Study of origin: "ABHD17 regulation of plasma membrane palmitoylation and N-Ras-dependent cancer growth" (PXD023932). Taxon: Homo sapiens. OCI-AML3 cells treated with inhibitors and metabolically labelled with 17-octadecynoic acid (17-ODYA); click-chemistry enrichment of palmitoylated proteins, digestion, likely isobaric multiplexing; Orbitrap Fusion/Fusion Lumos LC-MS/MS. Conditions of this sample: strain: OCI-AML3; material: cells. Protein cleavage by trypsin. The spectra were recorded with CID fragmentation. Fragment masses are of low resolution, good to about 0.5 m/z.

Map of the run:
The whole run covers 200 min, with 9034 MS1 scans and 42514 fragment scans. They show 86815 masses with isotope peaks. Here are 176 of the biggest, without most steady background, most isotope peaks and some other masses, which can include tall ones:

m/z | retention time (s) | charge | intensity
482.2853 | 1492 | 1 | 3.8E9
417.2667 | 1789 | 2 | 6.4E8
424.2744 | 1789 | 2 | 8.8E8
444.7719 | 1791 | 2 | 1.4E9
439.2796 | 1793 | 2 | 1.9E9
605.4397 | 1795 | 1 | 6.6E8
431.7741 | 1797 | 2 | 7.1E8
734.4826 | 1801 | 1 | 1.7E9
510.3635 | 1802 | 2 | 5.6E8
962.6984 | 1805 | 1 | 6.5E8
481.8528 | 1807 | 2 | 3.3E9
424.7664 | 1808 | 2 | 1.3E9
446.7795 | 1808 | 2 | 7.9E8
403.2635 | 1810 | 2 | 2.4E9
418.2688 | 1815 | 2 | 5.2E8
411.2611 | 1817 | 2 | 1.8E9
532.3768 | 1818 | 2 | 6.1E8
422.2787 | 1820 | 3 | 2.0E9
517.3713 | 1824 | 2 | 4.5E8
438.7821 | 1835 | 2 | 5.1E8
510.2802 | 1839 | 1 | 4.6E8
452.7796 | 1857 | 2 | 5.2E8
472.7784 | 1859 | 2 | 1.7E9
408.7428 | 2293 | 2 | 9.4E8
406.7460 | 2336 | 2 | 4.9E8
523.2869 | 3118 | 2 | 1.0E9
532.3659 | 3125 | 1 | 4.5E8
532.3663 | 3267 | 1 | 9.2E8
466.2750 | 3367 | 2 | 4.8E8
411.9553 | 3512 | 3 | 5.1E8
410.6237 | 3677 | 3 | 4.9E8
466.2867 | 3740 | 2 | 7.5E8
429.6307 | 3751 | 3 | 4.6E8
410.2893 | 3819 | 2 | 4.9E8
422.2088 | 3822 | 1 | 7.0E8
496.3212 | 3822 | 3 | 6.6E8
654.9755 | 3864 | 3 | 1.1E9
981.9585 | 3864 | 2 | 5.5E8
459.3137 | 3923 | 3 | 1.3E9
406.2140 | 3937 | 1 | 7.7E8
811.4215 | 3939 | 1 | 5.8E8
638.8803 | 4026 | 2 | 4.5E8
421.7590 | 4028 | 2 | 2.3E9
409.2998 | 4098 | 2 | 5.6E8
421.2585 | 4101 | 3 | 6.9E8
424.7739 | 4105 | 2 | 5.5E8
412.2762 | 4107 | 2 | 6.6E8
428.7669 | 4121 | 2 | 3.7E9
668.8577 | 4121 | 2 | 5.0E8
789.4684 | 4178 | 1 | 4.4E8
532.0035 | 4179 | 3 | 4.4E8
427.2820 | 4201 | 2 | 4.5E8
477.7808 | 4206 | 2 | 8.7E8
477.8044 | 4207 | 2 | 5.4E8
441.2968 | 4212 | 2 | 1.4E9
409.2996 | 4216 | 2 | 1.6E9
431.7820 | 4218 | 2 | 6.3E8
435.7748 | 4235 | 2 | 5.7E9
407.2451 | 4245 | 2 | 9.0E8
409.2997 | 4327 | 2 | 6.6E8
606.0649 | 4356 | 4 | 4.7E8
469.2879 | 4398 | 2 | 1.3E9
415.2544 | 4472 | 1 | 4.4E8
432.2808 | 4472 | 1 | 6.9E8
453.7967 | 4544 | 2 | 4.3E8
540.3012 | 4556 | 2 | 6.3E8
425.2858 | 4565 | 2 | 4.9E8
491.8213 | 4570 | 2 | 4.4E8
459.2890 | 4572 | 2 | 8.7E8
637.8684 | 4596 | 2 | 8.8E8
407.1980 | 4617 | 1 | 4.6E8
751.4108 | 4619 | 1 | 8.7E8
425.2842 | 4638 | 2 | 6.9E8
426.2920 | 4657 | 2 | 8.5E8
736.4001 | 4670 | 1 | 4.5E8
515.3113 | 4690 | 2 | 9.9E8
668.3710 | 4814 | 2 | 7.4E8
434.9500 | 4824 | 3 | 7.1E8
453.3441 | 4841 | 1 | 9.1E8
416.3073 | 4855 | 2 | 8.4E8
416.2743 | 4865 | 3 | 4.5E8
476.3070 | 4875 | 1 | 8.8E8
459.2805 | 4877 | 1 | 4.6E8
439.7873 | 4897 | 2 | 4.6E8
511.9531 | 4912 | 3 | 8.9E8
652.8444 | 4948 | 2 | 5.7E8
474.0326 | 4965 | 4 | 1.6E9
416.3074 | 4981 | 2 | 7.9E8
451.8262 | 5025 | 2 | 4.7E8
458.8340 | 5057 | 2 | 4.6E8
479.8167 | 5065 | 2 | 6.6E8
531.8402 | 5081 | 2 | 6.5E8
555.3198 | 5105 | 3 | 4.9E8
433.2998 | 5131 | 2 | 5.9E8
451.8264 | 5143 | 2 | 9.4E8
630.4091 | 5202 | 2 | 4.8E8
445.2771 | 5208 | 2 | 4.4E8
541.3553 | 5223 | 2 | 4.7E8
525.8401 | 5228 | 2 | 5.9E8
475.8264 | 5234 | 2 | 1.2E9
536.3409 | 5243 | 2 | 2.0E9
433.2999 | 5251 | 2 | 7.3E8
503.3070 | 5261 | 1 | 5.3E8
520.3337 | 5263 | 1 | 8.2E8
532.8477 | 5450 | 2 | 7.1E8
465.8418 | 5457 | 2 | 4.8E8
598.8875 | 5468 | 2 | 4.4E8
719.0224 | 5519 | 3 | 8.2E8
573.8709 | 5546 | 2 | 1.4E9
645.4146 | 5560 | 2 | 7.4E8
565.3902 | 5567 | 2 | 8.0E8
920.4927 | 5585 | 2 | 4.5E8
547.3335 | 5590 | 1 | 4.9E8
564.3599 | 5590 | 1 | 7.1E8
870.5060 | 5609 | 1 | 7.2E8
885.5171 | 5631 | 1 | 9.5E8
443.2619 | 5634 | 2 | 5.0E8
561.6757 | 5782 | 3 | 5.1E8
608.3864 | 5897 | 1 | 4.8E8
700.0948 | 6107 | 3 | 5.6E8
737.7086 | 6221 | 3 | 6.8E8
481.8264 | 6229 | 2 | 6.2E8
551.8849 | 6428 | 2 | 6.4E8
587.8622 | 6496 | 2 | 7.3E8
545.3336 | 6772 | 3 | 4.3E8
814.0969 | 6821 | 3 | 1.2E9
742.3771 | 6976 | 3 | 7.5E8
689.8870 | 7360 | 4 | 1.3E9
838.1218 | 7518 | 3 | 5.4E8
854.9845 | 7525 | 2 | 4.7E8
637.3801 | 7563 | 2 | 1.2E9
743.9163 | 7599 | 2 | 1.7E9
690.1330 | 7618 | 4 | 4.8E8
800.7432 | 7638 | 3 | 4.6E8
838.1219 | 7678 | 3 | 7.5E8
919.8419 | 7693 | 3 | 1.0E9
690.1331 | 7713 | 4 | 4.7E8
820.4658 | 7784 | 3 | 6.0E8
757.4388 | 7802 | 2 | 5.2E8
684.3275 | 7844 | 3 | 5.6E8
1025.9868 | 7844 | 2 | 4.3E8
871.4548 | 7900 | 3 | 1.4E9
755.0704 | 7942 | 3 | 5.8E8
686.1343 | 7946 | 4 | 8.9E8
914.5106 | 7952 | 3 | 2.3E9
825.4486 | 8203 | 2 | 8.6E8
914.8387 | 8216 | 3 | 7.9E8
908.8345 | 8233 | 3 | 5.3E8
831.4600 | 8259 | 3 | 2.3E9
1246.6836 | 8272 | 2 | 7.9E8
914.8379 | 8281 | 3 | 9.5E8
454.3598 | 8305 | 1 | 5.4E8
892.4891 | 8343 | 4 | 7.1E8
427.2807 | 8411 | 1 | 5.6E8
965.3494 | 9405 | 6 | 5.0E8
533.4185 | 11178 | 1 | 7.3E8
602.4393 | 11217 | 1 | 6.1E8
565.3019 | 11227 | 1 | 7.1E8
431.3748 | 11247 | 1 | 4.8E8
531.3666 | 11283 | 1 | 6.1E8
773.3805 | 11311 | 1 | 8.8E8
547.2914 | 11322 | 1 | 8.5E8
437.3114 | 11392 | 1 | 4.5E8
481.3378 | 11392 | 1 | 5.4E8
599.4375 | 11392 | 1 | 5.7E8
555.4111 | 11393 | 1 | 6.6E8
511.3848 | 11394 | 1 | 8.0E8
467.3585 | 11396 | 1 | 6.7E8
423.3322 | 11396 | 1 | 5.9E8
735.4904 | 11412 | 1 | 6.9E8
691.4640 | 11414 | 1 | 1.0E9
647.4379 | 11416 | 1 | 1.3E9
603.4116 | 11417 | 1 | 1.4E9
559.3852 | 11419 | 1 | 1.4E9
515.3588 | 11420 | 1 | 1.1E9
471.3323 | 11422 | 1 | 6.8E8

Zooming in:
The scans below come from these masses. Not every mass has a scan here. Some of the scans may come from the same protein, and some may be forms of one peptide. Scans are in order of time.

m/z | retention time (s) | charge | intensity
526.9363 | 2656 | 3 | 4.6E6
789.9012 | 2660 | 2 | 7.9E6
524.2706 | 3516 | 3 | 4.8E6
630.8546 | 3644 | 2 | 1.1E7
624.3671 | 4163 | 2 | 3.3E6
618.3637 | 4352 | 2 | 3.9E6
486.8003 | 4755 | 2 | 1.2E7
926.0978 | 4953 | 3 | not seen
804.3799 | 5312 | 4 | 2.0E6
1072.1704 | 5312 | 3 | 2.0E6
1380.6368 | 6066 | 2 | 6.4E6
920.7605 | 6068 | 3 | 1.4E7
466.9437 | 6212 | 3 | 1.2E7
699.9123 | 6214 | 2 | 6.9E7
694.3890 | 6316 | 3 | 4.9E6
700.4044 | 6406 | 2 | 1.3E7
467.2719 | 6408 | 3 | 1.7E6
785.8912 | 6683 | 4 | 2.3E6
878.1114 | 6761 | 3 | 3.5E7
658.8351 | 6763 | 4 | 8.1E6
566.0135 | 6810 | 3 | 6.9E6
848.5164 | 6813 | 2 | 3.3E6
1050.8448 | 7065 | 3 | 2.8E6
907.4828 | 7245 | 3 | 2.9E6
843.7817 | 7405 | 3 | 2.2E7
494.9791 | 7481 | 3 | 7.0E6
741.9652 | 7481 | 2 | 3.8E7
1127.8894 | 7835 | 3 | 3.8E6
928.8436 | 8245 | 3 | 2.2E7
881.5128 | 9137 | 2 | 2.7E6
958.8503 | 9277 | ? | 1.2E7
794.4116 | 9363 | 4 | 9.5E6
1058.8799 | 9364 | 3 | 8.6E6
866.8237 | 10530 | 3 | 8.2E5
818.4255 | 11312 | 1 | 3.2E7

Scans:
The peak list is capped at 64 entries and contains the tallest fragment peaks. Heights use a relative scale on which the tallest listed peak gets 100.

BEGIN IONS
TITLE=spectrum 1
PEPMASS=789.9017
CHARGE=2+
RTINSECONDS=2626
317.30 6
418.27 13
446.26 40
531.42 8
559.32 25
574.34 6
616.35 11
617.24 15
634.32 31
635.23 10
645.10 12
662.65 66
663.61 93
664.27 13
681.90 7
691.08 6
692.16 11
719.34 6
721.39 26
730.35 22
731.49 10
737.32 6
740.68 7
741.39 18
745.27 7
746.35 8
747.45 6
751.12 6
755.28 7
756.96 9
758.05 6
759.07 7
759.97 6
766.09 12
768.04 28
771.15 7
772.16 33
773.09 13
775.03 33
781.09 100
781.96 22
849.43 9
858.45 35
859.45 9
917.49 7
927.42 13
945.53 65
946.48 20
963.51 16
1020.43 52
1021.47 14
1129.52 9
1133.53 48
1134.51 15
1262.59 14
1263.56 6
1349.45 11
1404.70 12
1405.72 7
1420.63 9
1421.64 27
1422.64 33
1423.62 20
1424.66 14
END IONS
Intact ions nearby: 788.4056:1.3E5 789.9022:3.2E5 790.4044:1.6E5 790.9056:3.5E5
Assigned peaks: b1 = 317.30 | a2 = 418.27 | b2 = 446.26 | a3 = 531.42 | b3 = 559.32 | b4 = 616.35 | y6-NH3 = 617.24 | y6 = 634.32 | y6 13C = 635.23 | y7 = 721.39 | b5 = 730.35 | b5 13C = 731.49 | precursor-H2O 2+ = 781.09 | y8 = 849.43 | b6 = 858.45 | b6 13C = 859.45 | a7 = 917.49 | b7-H2O = 927.42 | b7 = 945.53 | b7 13C = 946.48 | y9 = 963.51 | y10 = 1020.43 | y10 13C = 1021.47 | b9 = 1129.52 | y11 = 1133.53 | y11 13C = 1134.51 | y12 = 1262.59 | y12 13C = 1263.56 | b12 = 1404.70 | b12 13C = 1405.72
Candidate sequences:
#1 [+229.1629]-SELGNQSPSTSSR [confident]
Protein: Torsin-1A-interacting protein 1 (TOR1AIP1, Q5JTV8)

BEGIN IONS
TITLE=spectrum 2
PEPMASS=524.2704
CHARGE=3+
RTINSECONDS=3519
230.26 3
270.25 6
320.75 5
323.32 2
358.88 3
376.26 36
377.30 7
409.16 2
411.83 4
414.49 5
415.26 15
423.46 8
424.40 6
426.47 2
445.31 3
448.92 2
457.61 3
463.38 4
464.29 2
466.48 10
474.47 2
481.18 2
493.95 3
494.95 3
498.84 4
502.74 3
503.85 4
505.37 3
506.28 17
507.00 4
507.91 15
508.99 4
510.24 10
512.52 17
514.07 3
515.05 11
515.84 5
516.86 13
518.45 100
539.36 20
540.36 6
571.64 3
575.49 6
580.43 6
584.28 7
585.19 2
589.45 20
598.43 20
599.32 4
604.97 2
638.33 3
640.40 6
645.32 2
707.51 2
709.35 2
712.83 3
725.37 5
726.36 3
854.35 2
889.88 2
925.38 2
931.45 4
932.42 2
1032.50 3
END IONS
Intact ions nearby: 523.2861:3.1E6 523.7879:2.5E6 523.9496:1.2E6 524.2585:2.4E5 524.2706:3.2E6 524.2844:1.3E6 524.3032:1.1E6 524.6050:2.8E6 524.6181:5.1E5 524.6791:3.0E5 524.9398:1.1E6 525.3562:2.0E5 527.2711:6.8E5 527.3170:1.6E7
Assigned peaks: y1 = 376.26 | y1 13C = 377.30 | b8 2+ = 466.48 | b9-H2O 2+ = 507.91 | y7 2+ = 515.05 | b9 2+ = 516.86 | precursor-H2O 3+ = 518.45 | y2 = 539.36 | y2 13C = 540.36 | b10-H2O 2+ = 589.45 | b10 2+ = 598.43 | y3 = 640.40 | b8 = 931.45 | b8 13C = 932.42 | b9 = 1032.50
Candidate sequences:
#1 LYHEATTDTYK[+229.1629] [fairly confident]
Protein: Transmembrane protein 70, mitochondrial (TMEM70, Q9BUB7)

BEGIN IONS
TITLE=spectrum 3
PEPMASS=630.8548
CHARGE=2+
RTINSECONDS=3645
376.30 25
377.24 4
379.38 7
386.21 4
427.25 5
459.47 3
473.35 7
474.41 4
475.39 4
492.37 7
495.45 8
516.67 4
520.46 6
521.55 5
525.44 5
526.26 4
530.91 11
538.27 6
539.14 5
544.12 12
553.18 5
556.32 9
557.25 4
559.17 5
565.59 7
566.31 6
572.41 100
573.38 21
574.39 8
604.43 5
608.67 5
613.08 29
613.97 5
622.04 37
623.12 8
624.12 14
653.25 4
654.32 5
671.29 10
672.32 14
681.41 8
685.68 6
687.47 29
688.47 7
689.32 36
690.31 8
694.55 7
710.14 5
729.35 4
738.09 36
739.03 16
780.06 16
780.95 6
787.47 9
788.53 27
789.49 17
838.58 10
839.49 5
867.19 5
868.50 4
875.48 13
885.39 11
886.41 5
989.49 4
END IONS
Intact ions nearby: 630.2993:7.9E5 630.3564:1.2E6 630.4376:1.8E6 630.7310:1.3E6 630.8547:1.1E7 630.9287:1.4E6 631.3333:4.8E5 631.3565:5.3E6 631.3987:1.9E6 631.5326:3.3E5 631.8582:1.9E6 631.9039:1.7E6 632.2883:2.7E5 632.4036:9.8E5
Assigned peaks: y1 = 376.30 | y1 13C = 377.24 | b4 = 386.21 | b5 = 473.35 | y2 = 475.39 | y7 2+ = 495.45 | y8 2+ = 530.91 | b6-H2O = 556.32 | y3 = 572.41 | y3 13C = 573.38 | precursor-H2O 2+ = 622.04 | b7-H2O = 671.29 | b7-NH3 = 672.32 | y4 = 687.47 | y4 13C = 688.47 | b7 = 689.32 | b7 13C = 690.31 | y5 = 788.53 | y5 13C = 789.49 | b9-NH3 = 868.50 | y6 = 875.48 | b9 = 885.39 | b9 13C = 886.41 | y7 = 989.49
Candidate sequences:
#1 ISANSTDPVK[+229.1629] [confident]
Protein: Low affinity immunoglobulin gamma Fc region receptor II-a (FCGR2A, P12318) (or a close relative)

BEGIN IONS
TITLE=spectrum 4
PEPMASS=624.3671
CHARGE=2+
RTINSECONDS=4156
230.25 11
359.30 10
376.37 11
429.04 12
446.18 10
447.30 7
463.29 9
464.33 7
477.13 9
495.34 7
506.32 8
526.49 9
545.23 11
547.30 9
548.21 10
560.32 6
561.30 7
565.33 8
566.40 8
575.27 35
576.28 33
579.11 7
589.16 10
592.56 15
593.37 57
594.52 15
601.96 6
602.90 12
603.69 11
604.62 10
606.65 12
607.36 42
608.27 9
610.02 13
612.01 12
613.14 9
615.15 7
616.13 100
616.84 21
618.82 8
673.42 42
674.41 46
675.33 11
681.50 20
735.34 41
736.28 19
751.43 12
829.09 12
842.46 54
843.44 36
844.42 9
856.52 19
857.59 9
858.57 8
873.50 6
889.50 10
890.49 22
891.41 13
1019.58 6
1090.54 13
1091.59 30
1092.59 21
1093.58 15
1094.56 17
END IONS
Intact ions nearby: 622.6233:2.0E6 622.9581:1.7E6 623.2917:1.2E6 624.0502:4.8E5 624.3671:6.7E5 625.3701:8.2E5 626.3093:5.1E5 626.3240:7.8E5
Assigned peaks: b1 or y1-NH3 = 359.30 | y1 = 376.37 | b2 = 446.18 | y2 = 463.29 | a3 = 547.30 | b3 = 575.27 | y4 = 673.42 | y6 = 889.50
Candidate sequences:
#1 [+229.1629]-ESEPLSK[+229.1629] [fairly confident]
Protein: Monocarboxylate transporter 2 (SLC16A7, O60669)

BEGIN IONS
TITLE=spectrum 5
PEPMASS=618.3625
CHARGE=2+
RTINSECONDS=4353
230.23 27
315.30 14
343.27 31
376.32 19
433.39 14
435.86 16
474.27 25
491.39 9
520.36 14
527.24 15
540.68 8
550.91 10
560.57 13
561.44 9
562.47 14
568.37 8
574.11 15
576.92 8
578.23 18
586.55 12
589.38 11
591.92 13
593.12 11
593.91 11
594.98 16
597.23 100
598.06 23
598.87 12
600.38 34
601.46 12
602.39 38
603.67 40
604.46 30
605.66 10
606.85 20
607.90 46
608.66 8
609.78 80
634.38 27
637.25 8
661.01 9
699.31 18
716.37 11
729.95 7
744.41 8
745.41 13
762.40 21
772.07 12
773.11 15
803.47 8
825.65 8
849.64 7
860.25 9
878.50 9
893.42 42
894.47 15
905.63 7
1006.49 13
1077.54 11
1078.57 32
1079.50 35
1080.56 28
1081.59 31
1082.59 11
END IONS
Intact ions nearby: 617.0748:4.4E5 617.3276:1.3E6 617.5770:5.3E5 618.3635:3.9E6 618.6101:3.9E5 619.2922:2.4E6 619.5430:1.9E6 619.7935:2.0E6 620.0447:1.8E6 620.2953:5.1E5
Assigned peaks: a1 = 315.30 | b1 = 343.27 | y1 = 376.32 | y2 = 433.39 | b2 = 474.27 | y3 = 520.36 | b3 = 602.39 | precursor-H2O 2+ = 609.78 | y4 = 634.38 | b4-NH3 = 699.31 | b4 = 716.37 | y5-H2O = 744.41 | y5-NH3 = 745.41 | y5 = 762.40 | b5 = 803.47 | y6 = 893.42 | y6 13C = 894.47
Candidate sequences:
#1 [+229.1629]-LMQNSGK[+229.1629] [confident]
Protein: Probable phospholipid-transporting ATPase IM (ATP8B4, Q8TF62)

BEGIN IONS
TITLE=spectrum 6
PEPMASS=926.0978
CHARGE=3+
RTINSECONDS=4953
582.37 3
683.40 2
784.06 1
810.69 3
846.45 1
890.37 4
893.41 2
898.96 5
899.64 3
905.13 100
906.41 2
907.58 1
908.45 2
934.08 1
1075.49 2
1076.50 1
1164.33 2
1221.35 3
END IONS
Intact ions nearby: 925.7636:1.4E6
Assigned peaks: y7-NH3 = 893.41 | b14 2+ = 905.13
Candidate sequences:
#1 [+229.1629]-QLEETNNDYETADGGYM[+15.9949]TLNPR [tentative]
Protein: Low affinity immunoglobulin gamma Fc region receptor II-a (FCGR2A, P12318), if the peptide is right

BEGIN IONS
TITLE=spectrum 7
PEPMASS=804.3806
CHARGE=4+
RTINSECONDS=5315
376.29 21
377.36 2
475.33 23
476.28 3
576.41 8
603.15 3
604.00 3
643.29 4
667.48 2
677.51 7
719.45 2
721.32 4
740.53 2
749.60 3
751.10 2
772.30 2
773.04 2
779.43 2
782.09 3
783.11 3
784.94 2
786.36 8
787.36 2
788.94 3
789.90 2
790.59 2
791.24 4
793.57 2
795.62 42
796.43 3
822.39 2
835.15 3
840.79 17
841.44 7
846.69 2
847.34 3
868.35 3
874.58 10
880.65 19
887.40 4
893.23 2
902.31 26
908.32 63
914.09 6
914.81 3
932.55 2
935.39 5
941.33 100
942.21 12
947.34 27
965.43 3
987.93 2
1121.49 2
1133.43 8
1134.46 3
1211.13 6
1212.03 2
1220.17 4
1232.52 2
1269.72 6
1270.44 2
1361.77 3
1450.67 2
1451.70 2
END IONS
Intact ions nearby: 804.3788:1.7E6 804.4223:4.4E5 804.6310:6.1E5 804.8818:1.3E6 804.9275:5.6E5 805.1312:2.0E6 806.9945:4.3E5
Assigned peaks: y1 = 376.29 | y1 13C = 377.36 | y2 = 475.33 | y2 13C = 476.28 | y3 = 576.41 | y21-H2O 3+ = 840.79 | b6 = 935.39 | b8 = 1121.49 | b20 2+ = 1220.17
Candidate sequences:
#1 [+229.1629]-VNFSEEGETEEDDQDSSHSSVTTVK[+229.1629] [fairly confident]
Protein: Torsin-1A-interacting protein 1 (TOR1AIP1, Q5JTV8)

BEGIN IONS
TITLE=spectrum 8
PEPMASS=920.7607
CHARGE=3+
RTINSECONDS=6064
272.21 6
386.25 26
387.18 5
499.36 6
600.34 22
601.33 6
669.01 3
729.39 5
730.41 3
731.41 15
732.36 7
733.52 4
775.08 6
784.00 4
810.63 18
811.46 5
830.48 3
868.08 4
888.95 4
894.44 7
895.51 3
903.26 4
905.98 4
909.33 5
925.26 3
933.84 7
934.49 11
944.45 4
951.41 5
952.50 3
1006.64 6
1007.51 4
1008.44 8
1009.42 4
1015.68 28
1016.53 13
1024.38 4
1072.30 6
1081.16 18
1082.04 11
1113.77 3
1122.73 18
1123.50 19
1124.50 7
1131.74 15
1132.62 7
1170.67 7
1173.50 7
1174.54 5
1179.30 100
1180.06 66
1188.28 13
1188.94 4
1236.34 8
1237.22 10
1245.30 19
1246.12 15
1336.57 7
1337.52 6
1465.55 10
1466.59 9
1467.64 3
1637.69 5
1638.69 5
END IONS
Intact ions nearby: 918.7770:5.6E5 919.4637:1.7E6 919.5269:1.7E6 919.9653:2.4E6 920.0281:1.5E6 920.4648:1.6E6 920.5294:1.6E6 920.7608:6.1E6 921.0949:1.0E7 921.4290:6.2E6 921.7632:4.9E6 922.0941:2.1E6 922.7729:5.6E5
Assigned peaks: y2 = 272.21 | y3 = 386.25 | y3 13C = 387.18 | y4 = 499.36 | y5 or b3 = 600.34 | b4 = 729.39 | y6 = 731.41 | y6 13C = 732.36 | b11 2+ = 784.00 | b12-H2O 2+ = 810.63 | b5 = 830.48 | y7 = 894.44 | y7 13C = 895.51 | b15 2+ = 933.84 | b6 = 944.45 | y8 = 951.41 | y8 13C = 952.50 | y9 = 1008.44 | y9 13C = 1009.42 | b16 2+ = 1015.68 | y19 2+ or b17 2+ = 1081.16 | b18-H2O 2+ = 1122.73 | y10 = 1123.50 | y10 13C = 1124.50 | b18 2+ = 1131.74 | b8 = 1173.50 | b8 13C = 1174.54 | b19-H2O 2+ = 1179.30 | b19 2+ = 1188.28 | b20 2+ = 1245.30 | b9 = 1336.57 | b9 13C = 1337.52 | b10 = 1465.55 | b10 13C = 1466.59 | b12 = 1637.69 | b12 13C = 1638.69
Candidate sequences:
#1 [+229.1629]-QLEETNNDYETADGGYMTLNPR [confident]
Protein: Low affinity immunoglobulin gamma Fc region receptor II-a (FCGR2A, P12318)

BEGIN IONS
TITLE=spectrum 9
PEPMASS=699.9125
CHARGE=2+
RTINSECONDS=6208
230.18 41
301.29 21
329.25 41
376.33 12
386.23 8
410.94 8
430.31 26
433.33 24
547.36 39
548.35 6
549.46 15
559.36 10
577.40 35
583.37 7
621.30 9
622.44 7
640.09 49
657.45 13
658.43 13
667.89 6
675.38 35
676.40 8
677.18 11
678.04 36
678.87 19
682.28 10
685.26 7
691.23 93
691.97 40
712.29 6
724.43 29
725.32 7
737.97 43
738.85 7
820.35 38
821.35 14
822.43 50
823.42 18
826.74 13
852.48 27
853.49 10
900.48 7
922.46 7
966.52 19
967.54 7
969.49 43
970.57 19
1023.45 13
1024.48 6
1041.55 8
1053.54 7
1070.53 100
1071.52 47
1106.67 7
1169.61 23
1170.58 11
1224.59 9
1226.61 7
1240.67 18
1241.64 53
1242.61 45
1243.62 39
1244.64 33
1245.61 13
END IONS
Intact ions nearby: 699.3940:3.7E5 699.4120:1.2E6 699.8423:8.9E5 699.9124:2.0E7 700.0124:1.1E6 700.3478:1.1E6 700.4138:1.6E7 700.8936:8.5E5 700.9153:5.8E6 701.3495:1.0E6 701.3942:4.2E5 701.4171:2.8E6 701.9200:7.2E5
Assigned peaks: a1 = 301.29 | b1 = 329.25 | y1 = 376.33 | b2 = 430.31 | y2 = 433.33 | y3 = 547.36 | y3 13C = 548.35 | a3 = 549.46 | b3-H2O = 559.36 | b3 = 577.40 | y4-NH3 = 658.43 | y4 = 675.38 | y4 13C = 676.40 | precursor-H2O 2+ = 691.23 | b4 = 724.43 | b4 13C = 725.32 | y5 = 822.43 | y5 13C = 823.42 | b5 = 852.48 | b5 13C = 853.49 | b6 = 966.52 | b6 13C = 967.54 | y6 = 969.49 | y6 13C = 970.57 | b7 = 1023.45 | b7 13C = 1024.48 | y7-NH3 = 1053.54 | y7 = 1070.53 | y7 13C = 1071.52
Candidate sequences:
#1 [+229.1629]-VTFFQNGK[+229.1629] [confident]
Protein: Low affinity immunoglobulin gamma Fc region receptor II-a (FCGR2A, P12318) (or a close relative)

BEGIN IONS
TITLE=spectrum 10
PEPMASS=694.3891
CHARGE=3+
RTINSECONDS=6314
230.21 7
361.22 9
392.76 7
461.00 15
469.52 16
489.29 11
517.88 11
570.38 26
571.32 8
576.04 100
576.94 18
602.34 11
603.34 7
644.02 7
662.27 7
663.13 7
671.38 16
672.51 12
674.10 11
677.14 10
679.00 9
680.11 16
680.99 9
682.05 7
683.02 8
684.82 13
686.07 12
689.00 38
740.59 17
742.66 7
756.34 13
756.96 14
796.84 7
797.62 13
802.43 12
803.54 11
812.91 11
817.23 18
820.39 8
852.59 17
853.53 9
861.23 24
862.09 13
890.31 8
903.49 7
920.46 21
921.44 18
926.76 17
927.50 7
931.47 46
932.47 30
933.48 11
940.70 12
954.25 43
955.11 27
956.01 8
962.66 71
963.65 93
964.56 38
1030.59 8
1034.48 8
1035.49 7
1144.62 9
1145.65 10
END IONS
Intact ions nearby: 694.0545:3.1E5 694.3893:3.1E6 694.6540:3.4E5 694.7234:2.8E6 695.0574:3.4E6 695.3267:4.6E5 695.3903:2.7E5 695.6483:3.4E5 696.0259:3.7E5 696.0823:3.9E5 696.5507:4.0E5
Assigned peaks: b1 = 361.22 | y8 2+ = 469.52 | b2 = 489.29 | y5 = 570.38 | y5 13C = 571.32 | y10 2+ = 576.04 | b3 = 602.34 | b4-H2O = 671.38 | y13 2+ = 740.59 | b11 2+ = 756.34 | y14 2+ = 796.84 | b5 = 802.43 | y15 2+ = 861.23 | b14 2+ = 890.31 | a6 = 903.49 | b6 = 931.47 | b6 13C = 932.47 | b15 2+ = 954.25 | b7 = 1030.59 | b8 = 1144.62
Candidate sequences:
#1 [+229.1629]-MQLSIEVNPNRPLGQR [confident]
Protein: Protein FAM78A (FAM78A, Q5JUQ0)

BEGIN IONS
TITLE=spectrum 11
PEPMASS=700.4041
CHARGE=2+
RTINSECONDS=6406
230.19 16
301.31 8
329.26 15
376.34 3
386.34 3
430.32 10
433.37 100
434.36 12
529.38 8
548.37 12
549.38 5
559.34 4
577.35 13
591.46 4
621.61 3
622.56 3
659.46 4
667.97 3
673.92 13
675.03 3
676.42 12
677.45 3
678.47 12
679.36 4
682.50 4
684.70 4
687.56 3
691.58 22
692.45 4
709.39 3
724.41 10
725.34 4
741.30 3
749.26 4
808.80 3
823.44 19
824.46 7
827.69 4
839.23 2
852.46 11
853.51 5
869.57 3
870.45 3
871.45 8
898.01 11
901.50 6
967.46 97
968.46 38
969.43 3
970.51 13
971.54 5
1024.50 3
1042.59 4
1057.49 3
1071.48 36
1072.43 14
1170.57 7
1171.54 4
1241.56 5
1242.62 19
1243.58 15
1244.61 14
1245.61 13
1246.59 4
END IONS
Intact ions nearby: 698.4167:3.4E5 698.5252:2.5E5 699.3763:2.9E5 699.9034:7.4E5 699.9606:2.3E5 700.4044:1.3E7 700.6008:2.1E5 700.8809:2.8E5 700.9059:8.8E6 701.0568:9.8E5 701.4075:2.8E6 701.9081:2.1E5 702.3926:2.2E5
Against scan 9, the neutral mass is about 0.98 Da heavier. The peaks in common include scan 9's b1, b2, b3, b4, b5, y1 and y2.
Assigned peaks: a1 = 301.31 | b1 = 329.26 | y1 = 376.34 | b2 = 430.32 | y2 = 433.37 | y2 13C = 434.36 | y3 = 548.37 | b3-H2O = 559.34 | b3 = 577.35 | y4 = 676.42 | y4 13C = 677.45 | precursor-H2O 2+ = 691.58 | b4 = 724.41 | b4 13C = 725.34 | y5 = 823.44 | b5 = 852.46 | b5 13C = 853.51 | b6 = 967.46 | b6 13C = 968.46 | y6 = 970.51 | y6 13C = 971.54 | b7 = 1024.50 | y7 = 1071.48 | y7 13C = 1072.43
Candidate sequences:
#1 [+229.1629]-VTFFQN[+0.9840]GK[+229.1629] [confident]
Protein: Low affinity immunoglobulin gamma Fc region receptor II-a (FCGR2A, P12318) (or a close relative)

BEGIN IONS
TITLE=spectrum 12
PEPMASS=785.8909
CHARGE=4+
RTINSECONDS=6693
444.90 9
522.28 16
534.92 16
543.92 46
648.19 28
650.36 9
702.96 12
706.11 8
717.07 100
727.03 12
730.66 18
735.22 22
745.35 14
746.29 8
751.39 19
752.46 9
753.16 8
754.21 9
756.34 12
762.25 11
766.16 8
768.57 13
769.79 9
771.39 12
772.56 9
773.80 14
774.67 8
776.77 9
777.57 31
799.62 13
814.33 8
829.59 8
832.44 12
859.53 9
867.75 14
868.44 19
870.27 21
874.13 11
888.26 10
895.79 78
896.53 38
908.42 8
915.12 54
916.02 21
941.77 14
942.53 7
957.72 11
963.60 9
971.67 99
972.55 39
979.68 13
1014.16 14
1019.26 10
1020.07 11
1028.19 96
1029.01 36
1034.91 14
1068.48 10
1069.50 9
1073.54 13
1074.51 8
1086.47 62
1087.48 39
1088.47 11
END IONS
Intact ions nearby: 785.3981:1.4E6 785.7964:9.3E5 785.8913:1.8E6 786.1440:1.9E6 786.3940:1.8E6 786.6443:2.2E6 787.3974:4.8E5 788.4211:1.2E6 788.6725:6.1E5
Assigned peaks: y7 2+ = 444.90 | y4 = 522.28 | y9 2+ = 543.92 | y5 = 650.36 | b5 = 745.35 | b5 13C = 746.29 | y6 = 751.39 | y6 13C = 752.46 | y14 2+ or y20 3+ = 799.62 | b6-H2O = 814.33 | b12 2+ = 829.59 | b6 = 832.44 | y7 = 888.26 | b14 2+ = 915.12 | y16 2+ = 941.77 | b15 2+ = 971.67 | b16 2+ = 1028.19 | y17 2+ = 1034.91 | b8 = 1073.54 | b8 13C = 1074.51 | y9 = 1086.47 | y9 13C = 1087.48
Candidate sequences:
#1 [+229.1629]-SPESDSIQWFHNGNLIPTHTQPSYR [confident]
Protein: Low affinity immunoglobulin gamma Fc region receptor II-a (FCGR2A, P12318) (or a close relative)

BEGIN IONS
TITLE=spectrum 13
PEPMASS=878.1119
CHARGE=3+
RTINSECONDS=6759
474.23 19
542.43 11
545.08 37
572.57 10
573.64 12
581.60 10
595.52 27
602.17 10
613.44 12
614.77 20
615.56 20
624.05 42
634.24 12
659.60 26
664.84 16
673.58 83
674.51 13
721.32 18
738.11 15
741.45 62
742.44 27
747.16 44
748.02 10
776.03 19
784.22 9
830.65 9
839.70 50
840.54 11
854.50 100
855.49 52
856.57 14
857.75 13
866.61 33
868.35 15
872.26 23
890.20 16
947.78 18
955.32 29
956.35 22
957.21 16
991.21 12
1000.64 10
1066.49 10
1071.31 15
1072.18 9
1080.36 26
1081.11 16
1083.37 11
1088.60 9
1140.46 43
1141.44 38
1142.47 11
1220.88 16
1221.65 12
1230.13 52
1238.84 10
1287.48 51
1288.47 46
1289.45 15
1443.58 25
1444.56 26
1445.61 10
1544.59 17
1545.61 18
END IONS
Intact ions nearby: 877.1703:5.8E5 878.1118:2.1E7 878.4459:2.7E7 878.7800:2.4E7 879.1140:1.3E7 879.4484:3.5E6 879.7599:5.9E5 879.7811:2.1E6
Assigned peaks: y4 = 474.23 | y9 2+ or b3 = 542.43 | b8 2+ = 545.08 | b9 2+ = 595.52 | b4 = 613.44 | b10 2+ = 624.05 | y5 = 634.24 | b11 2+ = 673.58 | y6 = 721.32 | b12-H2O 2+ = 738.11 | b5 = 741.45 | b5 13C = 742.44 | b12 2+ = 747.16 | b14-H2O 2+ = 830.65 | b14 2+ = 839.70 | b6 = 854.50 | b6 13C = 855.49 | y7 = 868.35 | precursor-H2O 3+ = 872.26 | y16 2+ = 890.20 | y8 = 955.32 | y8 13C = 956.35 | b17-H2O 2+ = 991.21 | b18 2+ = 1080.36 | y9 = 1083.37 | b8 = 1088.60 | y10 = 1140.46 | y10 13C = 1141.44 | y11 = 1287.48 | y11 13C = 1288.47 | y13 = 1443.58 | y13 13C = 1444.56 | y14 = 1544.59 | y14 13C = 1545.61
Candidate sequences:
#1 [+229.1629]-LQAAQLPHTGVFGQSFSC[+57.0215]PSDR [confident]
Protein: Macrosialin (CD68, P34810)

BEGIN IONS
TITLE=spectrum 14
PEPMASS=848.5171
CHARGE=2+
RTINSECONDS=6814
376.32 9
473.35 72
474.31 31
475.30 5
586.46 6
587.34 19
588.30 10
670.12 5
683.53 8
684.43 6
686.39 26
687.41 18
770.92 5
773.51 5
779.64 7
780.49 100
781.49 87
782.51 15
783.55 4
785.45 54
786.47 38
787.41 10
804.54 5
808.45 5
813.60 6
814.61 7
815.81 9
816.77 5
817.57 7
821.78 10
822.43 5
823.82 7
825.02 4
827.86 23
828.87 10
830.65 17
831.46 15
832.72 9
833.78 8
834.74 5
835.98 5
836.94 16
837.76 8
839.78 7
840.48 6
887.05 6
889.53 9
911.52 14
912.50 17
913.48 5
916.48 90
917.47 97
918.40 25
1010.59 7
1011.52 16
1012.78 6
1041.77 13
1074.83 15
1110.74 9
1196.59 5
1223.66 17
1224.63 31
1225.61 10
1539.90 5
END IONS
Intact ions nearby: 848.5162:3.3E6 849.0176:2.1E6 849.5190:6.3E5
Assigned peaks: y1 = 376.32 | y2 = 473.35 | y2 13C = 474.31 | y3 = 586.46 | b4 = 587.34 | y4 = 683.53 | b5 = 686.39 | y5 = 780.49 | b6 = 785.45 | y6 = 911.52 | b7 = 916.48 | y7 = 1010.59 | b9 = 1110.74 | b10 = 1223.66
Candidate sequences:
#1 [+229.1629]-ASAQVVMPPIPK[+229.1629] [confident]
Protein: Protein FAM78A (FAM78A, Q5JUQ0)

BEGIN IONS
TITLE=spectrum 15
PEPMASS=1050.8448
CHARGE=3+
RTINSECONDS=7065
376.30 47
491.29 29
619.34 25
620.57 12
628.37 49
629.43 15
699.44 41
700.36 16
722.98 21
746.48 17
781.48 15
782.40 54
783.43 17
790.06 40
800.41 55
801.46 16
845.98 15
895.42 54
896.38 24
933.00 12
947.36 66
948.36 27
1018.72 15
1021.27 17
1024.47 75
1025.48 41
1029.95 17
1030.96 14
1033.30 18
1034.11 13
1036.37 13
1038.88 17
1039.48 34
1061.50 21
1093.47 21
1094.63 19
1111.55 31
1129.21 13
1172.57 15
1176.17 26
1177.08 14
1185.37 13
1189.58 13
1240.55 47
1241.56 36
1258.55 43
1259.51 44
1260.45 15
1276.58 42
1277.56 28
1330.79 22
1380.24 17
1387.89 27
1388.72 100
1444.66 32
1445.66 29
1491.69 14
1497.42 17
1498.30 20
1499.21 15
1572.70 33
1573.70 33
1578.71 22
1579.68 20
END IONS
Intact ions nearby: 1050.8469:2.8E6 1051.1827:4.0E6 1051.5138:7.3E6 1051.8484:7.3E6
Assigned peaks: y1 = 376.30 | y2 or b3 = 491.29 | b4 = 619.34 | y3 = 628.37 | y3 13C = 629.43 | y4 = 699.44 | y4 13C = 700.36 | b10 2+ = 722.98 | y11 2+ = 746.48 | b5 = 782.40 | y12 2+ = 790.06 | y5 = 800.41 | y5 13C = 801.46 | b6 = 895.42 | b6 13C = 896.38 | y6 or y14 2+ = 947.36 | b7 = 1024.47 | b7 13C = 1025.48 | y7 = 1061.50 | b8-H2O or b17-H2O 2+ = 1093.47 | b8 = 1111.55 | y8-NH3 = 1172.57 | b18 2+ or y18-H2O 2+ = 1176.17 | y18 2+ = 1185.37 | y8 = 1189.58 | b9-H2O = 1240.55 | b9-H2O 13C = 1241.56 | b9 = 1258.55 | y9 = 1276.58 | y9 13C = 1277.56 | y20 2+ or b21 2+ = 1330.79 | b10 = 1444.66 | b10 13C = 1445.66 | y11 = 1491.69 | b11 = 1572.70 | b11 13C = 1573.70 | y12 = 1578.71 | y12 13C = 1579.68
Candidate sequences:
#1 [+229.1629]-SSSQYIESFWQSSQSQNFTAHDK[+229.1629] [confident]
Protein: Torsin-1A-interacting protein 1 (TOR1AIP1, Q5JTV8)

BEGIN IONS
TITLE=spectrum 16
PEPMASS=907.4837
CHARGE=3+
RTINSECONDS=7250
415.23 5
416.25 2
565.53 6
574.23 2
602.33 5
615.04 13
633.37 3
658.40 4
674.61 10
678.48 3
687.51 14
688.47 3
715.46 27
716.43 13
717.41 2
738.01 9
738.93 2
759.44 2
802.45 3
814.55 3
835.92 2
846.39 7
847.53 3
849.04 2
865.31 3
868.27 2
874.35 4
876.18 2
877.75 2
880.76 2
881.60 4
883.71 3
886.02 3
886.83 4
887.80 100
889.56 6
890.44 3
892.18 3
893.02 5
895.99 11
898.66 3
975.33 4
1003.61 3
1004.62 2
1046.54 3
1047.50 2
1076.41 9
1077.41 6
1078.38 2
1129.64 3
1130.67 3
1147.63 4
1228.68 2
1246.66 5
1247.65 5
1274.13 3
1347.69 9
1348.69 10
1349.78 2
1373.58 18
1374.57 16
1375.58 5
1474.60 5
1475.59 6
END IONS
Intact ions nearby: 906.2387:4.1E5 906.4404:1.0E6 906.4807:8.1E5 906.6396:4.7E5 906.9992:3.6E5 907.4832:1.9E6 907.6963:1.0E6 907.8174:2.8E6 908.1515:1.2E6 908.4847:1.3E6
Assigned peaks: b4 = 602.33 | y6 = 658.40 | b11 2+ = 674.61 | y13 2+ = 687.51 | b5 = 715.46 | b5 13C = 716.43 | y14 2+ = 738.01 | y7 = 759.44 | y8 = 846.39 | y8 13C = 847.53 | y9 = 975.33 | y19 2+ = 1003.61 | b8 = 1046.54 | b8 13C = 1047.50 | y10 = 1076.41 | y10 13C = 1077.41 | b9-H2O = 1129.64 | b9-H2O 13C = 1130.67 | b9 = 1147.63 | b10-H2O = 1228.68 | b10 = 1246.66 | b10 13C = 1247.65 | b11 = 1347.69 | y13 = 1373.58 | y13 13C = 1374.57 | y14 = 1474.60
Candidate sequences:
#1 [+229.1629]-SATLLPSFTVTPTVTESTGTTSHR [confident]
Protein: Macrosialin (CD68, P34810)

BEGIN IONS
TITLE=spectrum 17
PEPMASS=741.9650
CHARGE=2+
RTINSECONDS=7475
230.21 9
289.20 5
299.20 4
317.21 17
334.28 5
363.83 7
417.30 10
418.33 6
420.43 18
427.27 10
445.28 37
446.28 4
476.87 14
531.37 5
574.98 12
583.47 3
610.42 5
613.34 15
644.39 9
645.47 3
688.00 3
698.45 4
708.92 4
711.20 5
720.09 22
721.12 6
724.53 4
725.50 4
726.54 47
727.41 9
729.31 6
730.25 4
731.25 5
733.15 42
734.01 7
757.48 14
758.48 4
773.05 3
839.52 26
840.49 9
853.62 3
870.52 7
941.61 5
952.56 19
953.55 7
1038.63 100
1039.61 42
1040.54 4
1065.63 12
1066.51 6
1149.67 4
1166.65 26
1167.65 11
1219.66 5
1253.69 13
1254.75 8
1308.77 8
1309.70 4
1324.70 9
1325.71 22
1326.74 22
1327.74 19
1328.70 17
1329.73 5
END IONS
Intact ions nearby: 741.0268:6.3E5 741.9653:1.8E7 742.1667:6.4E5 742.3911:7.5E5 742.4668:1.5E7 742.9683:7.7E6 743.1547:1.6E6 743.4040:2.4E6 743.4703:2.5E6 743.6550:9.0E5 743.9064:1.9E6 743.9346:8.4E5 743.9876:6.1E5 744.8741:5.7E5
Assigned peaks: a1 = 289.20 | y3-H2O = 299.20 | y3 or b1 = 317.21 | a2 = 417.30 | b2-H2O = 427.27 | b2 = 445.28 | b2 13C = 446.28 | y5 = 531.37 | y11-H2O 2+ = 574.98 | b4 = 613.34 | y6 = 644.39 | y6 13C = 645.47 | a5 = 698.45 | b5 = 726.54 | b5 13C = 727.41 | precursor-H2O 2+ = 733.15 | y7 = 757.48 | y7 13C = 758.48 | b6 = 839.52 | b6 13C = 840.49 | y8-NH3 = 853.62 | y8 = 870.52 | y9 = 941.61 | b7 = 952.56 | b7 13C = 953.55 | y10 = 1038.63 | y10 13C = 1039.61 | b8 = 1065.63 | b8 13C = 1066.51 | y11 or b9 = 1166.65 | b10-H2O = 1219.66 | b11 = 1308.77 | b11 13C = 1309.70
Candidate sequences:
#1 [+229.1629]-SQPAILLLTAAR [confident]
Protein: Torsin-1A-interacting protein 1 (TOR1AIP1, Q5JTV8)

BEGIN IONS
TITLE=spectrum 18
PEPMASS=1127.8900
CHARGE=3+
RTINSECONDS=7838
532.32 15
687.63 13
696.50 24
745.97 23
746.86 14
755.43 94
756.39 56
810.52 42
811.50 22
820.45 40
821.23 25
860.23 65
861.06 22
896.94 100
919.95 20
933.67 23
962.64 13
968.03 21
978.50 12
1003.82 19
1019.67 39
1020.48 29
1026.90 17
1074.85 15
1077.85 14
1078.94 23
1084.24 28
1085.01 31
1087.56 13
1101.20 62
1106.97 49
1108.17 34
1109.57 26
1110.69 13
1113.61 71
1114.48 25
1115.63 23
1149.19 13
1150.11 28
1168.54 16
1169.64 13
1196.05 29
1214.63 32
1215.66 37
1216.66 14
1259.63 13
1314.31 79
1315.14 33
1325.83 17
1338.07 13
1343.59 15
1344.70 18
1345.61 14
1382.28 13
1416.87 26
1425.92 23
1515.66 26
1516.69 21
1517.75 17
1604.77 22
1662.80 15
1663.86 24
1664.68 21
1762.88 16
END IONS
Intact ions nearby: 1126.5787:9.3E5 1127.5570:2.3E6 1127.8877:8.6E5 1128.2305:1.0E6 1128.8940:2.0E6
Assigned peaks: y4 = 532.32 | b11 2+ = 696.50 | b12 2+ = 745.97 | b5 = 755.43 | b5 13C = 756.39 | b13 2+ = 810.52 | b14 2+ = 860.23 | b15 2+ = 933.67 | b17 2+ = 1019.67 | b18 2+ = 1084.24 | y10 = 1215.66 | y10 13C = 1216.66 | y23 2+ = 1314.31 | b22 2+ = 1325.83 | y11 = 1344.70 | y11 13C = 1345.61 | b23 2+ = 1382.28 | b24-H2O 2+ = 1416.87 | b24 2+ = 1425.92 | y14 = 1663.86 | y14 13C = 1664.68 | y15 = 1762.88
Candidate sequences:
#1 [+229.1629]-AEPLDPEADSHVEVFGDEPEQQ[+0.9840]LSPIFR [leaning]
#2 [+229.1629]-AEPLDPEADSHVEVFGDEPEQ[+0.9840]QLSPIFR [doubtful]
Protein: Neurensin-2 (NRSN2, Q9GZP1)

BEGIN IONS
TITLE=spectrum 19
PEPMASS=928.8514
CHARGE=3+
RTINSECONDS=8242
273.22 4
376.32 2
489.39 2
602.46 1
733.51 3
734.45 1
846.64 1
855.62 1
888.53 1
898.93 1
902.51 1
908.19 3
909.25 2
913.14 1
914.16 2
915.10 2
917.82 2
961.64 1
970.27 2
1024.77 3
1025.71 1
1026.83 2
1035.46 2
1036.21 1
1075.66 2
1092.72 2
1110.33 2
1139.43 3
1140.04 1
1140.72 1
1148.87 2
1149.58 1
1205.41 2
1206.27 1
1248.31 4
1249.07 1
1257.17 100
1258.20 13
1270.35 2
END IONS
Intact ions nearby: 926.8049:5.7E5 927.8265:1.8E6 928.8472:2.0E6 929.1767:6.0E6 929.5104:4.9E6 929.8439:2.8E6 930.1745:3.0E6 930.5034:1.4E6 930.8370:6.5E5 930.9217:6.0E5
Assigned peaks: nothing assigned
Candidate sequences: no peptide assigned

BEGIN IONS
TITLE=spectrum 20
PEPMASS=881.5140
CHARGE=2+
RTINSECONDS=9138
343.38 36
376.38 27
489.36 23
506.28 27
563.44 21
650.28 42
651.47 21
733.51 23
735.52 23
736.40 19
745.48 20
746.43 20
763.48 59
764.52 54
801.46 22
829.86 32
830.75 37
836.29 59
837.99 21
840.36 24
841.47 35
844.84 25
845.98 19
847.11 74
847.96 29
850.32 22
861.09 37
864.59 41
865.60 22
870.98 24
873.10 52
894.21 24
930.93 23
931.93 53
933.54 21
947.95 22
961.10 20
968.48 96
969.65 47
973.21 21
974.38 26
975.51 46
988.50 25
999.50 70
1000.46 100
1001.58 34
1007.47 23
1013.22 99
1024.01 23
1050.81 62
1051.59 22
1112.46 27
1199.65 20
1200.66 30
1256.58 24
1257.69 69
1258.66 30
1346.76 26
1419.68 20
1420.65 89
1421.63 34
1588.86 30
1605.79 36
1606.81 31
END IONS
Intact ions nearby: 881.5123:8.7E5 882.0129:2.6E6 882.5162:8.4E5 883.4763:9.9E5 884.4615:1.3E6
Assigned peaks: b1 = 343.38 | b2 = 506.28 | b3 = 563.44 | b4 = 650.28 | b4 13C = 651.47 | a5 = 735.52 | b5-H2O = 745.48 | b5 = 763.48 | y8 = 999.50 | y9 = 1112.46 | y10 = 1199.65 | y11 = 1256.58 | y12 = 1419.68
Candidate sequences:
#1 [+229.1629]-LYGSLPLC[+57.0215]VLLER [fairly confident]
Protein: CAAX prenyl protease 2 (RCE1, Q9Y256)

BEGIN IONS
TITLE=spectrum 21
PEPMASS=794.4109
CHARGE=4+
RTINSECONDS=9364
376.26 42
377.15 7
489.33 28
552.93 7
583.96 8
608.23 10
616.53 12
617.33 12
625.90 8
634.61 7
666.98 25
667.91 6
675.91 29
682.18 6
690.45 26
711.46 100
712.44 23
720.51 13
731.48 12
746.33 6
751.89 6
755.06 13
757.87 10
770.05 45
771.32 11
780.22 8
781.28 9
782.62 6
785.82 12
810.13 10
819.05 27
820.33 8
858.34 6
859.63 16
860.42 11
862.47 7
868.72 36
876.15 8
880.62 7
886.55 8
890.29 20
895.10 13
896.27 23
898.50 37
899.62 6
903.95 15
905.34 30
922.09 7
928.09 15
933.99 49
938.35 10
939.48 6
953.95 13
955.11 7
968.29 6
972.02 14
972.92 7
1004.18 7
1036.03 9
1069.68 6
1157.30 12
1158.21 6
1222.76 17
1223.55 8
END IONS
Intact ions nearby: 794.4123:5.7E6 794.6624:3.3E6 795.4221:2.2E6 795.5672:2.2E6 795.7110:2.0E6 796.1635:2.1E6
Assigned peaks: y1 = 376.26 | y2 = 489.33 | y7 2+ = 552.93 | b8 2+ = 583.96 | y3 = 617.33 | y9 2+ = 690.45 | b11-H2O 2+ = 711.46 | b11 2+ = 720.51 | y4 = 731.48 | y10 2+ = 755.06 | b12 2+ = 770.05 | y11-H2O 2+ = 810.13 | y11 2+ = 819.05 | y12-H2O 2+ = 859.63 | y5 = 862.47 | y12 2+ = 868.72 | y13-H2O 2+ = 895.10 | b14 2+ = 898.50 | y13 2+ = 903.95 | b6 = 938.35 | b6 13C = 939.48 | b15 2+ = 972.02 | b16 2+ = 1036.03 | y16 2+ = 1069.68 | b18 2+ = 1157.30 | b19 2+ = 1222.76
Candidate sequences:
#1 [+229.1629]-FFSTPEVETTAVQEFQNQMNQLK[+229.1629] [confident]
Protein: Torsin-1A-interacting protein 1 (TOR1AIP1, Q5JTV8)

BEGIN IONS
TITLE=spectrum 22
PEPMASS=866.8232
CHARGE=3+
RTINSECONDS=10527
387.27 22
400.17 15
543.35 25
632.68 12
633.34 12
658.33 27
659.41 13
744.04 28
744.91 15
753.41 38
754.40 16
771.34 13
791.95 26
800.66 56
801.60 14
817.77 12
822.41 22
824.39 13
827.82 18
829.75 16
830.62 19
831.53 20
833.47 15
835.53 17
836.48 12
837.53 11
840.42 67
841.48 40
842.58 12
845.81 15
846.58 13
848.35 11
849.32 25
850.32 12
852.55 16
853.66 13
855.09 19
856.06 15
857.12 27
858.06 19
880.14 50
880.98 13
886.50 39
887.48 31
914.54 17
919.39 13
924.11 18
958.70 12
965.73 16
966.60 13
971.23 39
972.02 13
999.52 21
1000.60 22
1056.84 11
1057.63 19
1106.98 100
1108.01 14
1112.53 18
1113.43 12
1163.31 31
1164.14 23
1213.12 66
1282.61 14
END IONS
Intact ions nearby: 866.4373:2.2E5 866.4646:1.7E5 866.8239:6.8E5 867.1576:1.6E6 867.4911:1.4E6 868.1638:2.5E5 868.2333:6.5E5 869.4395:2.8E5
Assigned peaks: y3 = 387.27 | b2 = 400.17 | y5 = 543.35 | y6 = 658.33 | y6 13C = 659.41 | b13 2+ = 744.04 | b6 = 753.41 | y7 = 771.34 | b14 2+ = 800.66 | b7-H2O or y15-H2O 2+ = 822.41 | y15 2+ = 831.53 | b7 = 840.42 | b7 13C = 841.48 | b15 2+ = 857.12 | y16 2+ = 880.14 | y8 = 886.50 | b16 2+ or y17-H2O 2+ = 914.54 | b17 2+ = 971.23 | y9 = 999.52 | b20 2+ = 1106.98 | y10 = 1112.53 | y10 13C = 1113.43 | b21 2+ = 1163.31 | b22 2+ = 1213.12 | b11 = 1282.61
Candidate sequences:
#1 [+229.1629]-AVGPAQSPPTFGFLLDIDGVLVR [confident]
Protein: Haloacid dehalogenase-like hydrolase domain-containing 5 (HDHD5, Q9BXW7)

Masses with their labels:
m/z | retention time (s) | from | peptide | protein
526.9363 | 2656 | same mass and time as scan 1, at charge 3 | [+229.1629]-SELGNQSPSTSSR | TOR1AIP1
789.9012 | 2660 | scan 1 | [+229.1629]-SELGNQSPSTSSR | TOR1AIP1
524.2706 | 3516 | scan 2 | LYHEATTDTYK[+229.1629] | TMEM70
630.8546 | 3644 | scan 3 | ISANSTDPVK[+229.1629] | FCGR2A (or a close relative)
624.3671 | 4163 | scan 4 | [+229.1629]-ESEPLSK[+229.1629] | SLC16A7
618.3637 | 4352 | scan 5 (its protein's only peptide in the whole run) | [+229.1629]-LMQNSGK[+229.1629] | ATP8B4 (rests on one peptide)
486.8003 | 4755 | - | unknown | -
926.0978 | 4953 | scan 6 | [+229.1629]-QLEETNNDYETADGGYM[+15.9949]TLNPR (uncertain) | FCGR2A, if the peptide is right
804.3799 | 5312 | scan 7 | [+229.1629]-VNFSEEGETEEDDQDSSHSSVTTVK[+229.1629] | TOR1AIP1
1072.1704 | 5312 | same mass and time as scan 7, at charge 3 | [+229.1629]-VNFSEEGETEEDDQDSSHSSVTTVK[+229.1629] | TOR1AIP1
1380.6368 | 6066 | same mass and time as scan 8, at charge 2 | [+229.1629]-QLEETNNDYETADGGYMTLNPR | FCGR2A
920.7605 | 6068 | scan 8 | [+229.1629]-QLEETNNDYETADGGYMTLNPR | FCGR2A
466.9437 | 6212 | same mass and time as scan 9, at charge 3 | [+229.1629]-VTFFQNGK[+229.1629] | FCGR2A (or a close relative)
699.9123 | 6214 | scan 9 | [+229.1629]-VTFFQNGK[+229.1629] | FCGR2A (or a close relative)
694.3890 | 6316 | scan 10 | [+229.1629]-MQLSIEVNPNRPLGQR | FAM78A
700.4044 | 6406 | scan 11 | [+229.1629]-VTFFQN[+0.9840]GK[+229.1629] | FCGR2A (or a close relative)
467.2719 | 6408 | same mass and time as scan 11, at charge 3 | [+229.1629]-VTFFQN[+0.9840]GK[+229.1629] | FCGR2A (or a close relative)
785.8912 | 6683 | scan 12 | [+229.1629]-SPESDSIQWFHNGNLIPTHTQPSYR | FCGR2A (or a close relative)
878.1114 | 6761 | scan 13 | [+229.1629]-LQAAQLPHTGVFGQSFSC[+57.0215]PSDR | CD68
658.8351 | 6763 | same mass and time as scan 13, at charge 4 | [+229.1629]-LQAAQLPHTGVFGQSFSC[+57.0215]PSDR | CD68
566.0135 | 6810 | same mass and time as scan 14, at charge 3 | [+229.1629]-ASAQVVMPPIPK[+229.1629] | FAM78A
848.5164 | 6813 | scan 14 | [+229.1629]-ASAQVVMPPIPK[+229.1629] | FAM78A
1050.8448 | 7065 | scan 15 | [+229.1629]-SSSQYIESFWQSSQSQNFTAHDK[+229.1629] | TOR1AIP1
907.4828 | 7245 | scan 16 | [+229.1629]-SATLLPSFTVTPTVTESTGTTSHR | CD68
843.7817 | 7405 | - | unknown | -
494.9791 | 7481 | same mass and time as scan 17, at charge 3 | [+229.1629]-SQPAILLLTAAR | TOR1AIP1
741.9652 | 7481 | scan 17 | [+229.1629]-SQPAILLLTAAR | TOR1AIP1
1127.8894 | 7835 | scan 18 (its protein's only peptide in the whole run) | [+229.1629]-AEPLDPEADSHVEVFGDEPEQQ[+0.9840]LSPIFR (uncertain) | NRSN2 (rests on one peptide)
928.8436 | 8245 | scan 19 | unknown | -
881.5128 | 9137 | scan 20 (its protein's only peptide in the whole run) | [+229.1629]-LYGSLPLC[+57.0215]VLLER | RCE1 (rests on one peptide)
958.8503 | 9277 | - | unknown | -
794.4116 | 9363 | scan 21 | [+229.1629]-FFSTPEVETTAVQEFQNQMNQLK[+229.1629] | TOR1AIP1
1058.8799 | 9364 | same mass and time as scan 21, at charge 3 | [+229.1629]-FFSTPEVETTAVQEFQNQMNQLK[+229.1629] | TOR1AIP1
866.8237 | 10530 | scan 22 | [+229.1629]-AVGPAQSPPTFGFLLDIDGVLVR | HDHD5
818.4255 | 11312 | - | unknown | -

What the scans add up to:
- Scans 1, 7, 15, 17 and 21: 5 peptides of Torsin-1A-interacting protein 1 (TOR1AIP1, Q5JTV8). These scans cover residues 212-236, 252-274, 309-321, 354-376 and 405-416 of its 583 residues.
- Scans 3, 8, 9, 11 and 12: 4 peptides of Low affinity immunoglobulin gamma Fc region receptor II-a (FCGR2A, P12318). These scans cover residues 67-91, 154-161, 246-255 and 273-294 of its 317 residues. 3 of the peptides could also come from a close relative. Scan 6 may belong here too.
- Scans 10 and 14: 2 peptides of Protein FAM78A (FAM78A, Q5JUQ0). These scans cover residues 71-82 and 213-228 of its 283 residues.
- Scans 13 and 16: 2 peptides of Macrosialin (CD68, P34810). These scans cover residues 29-52 and 297-318 of its 354 residues.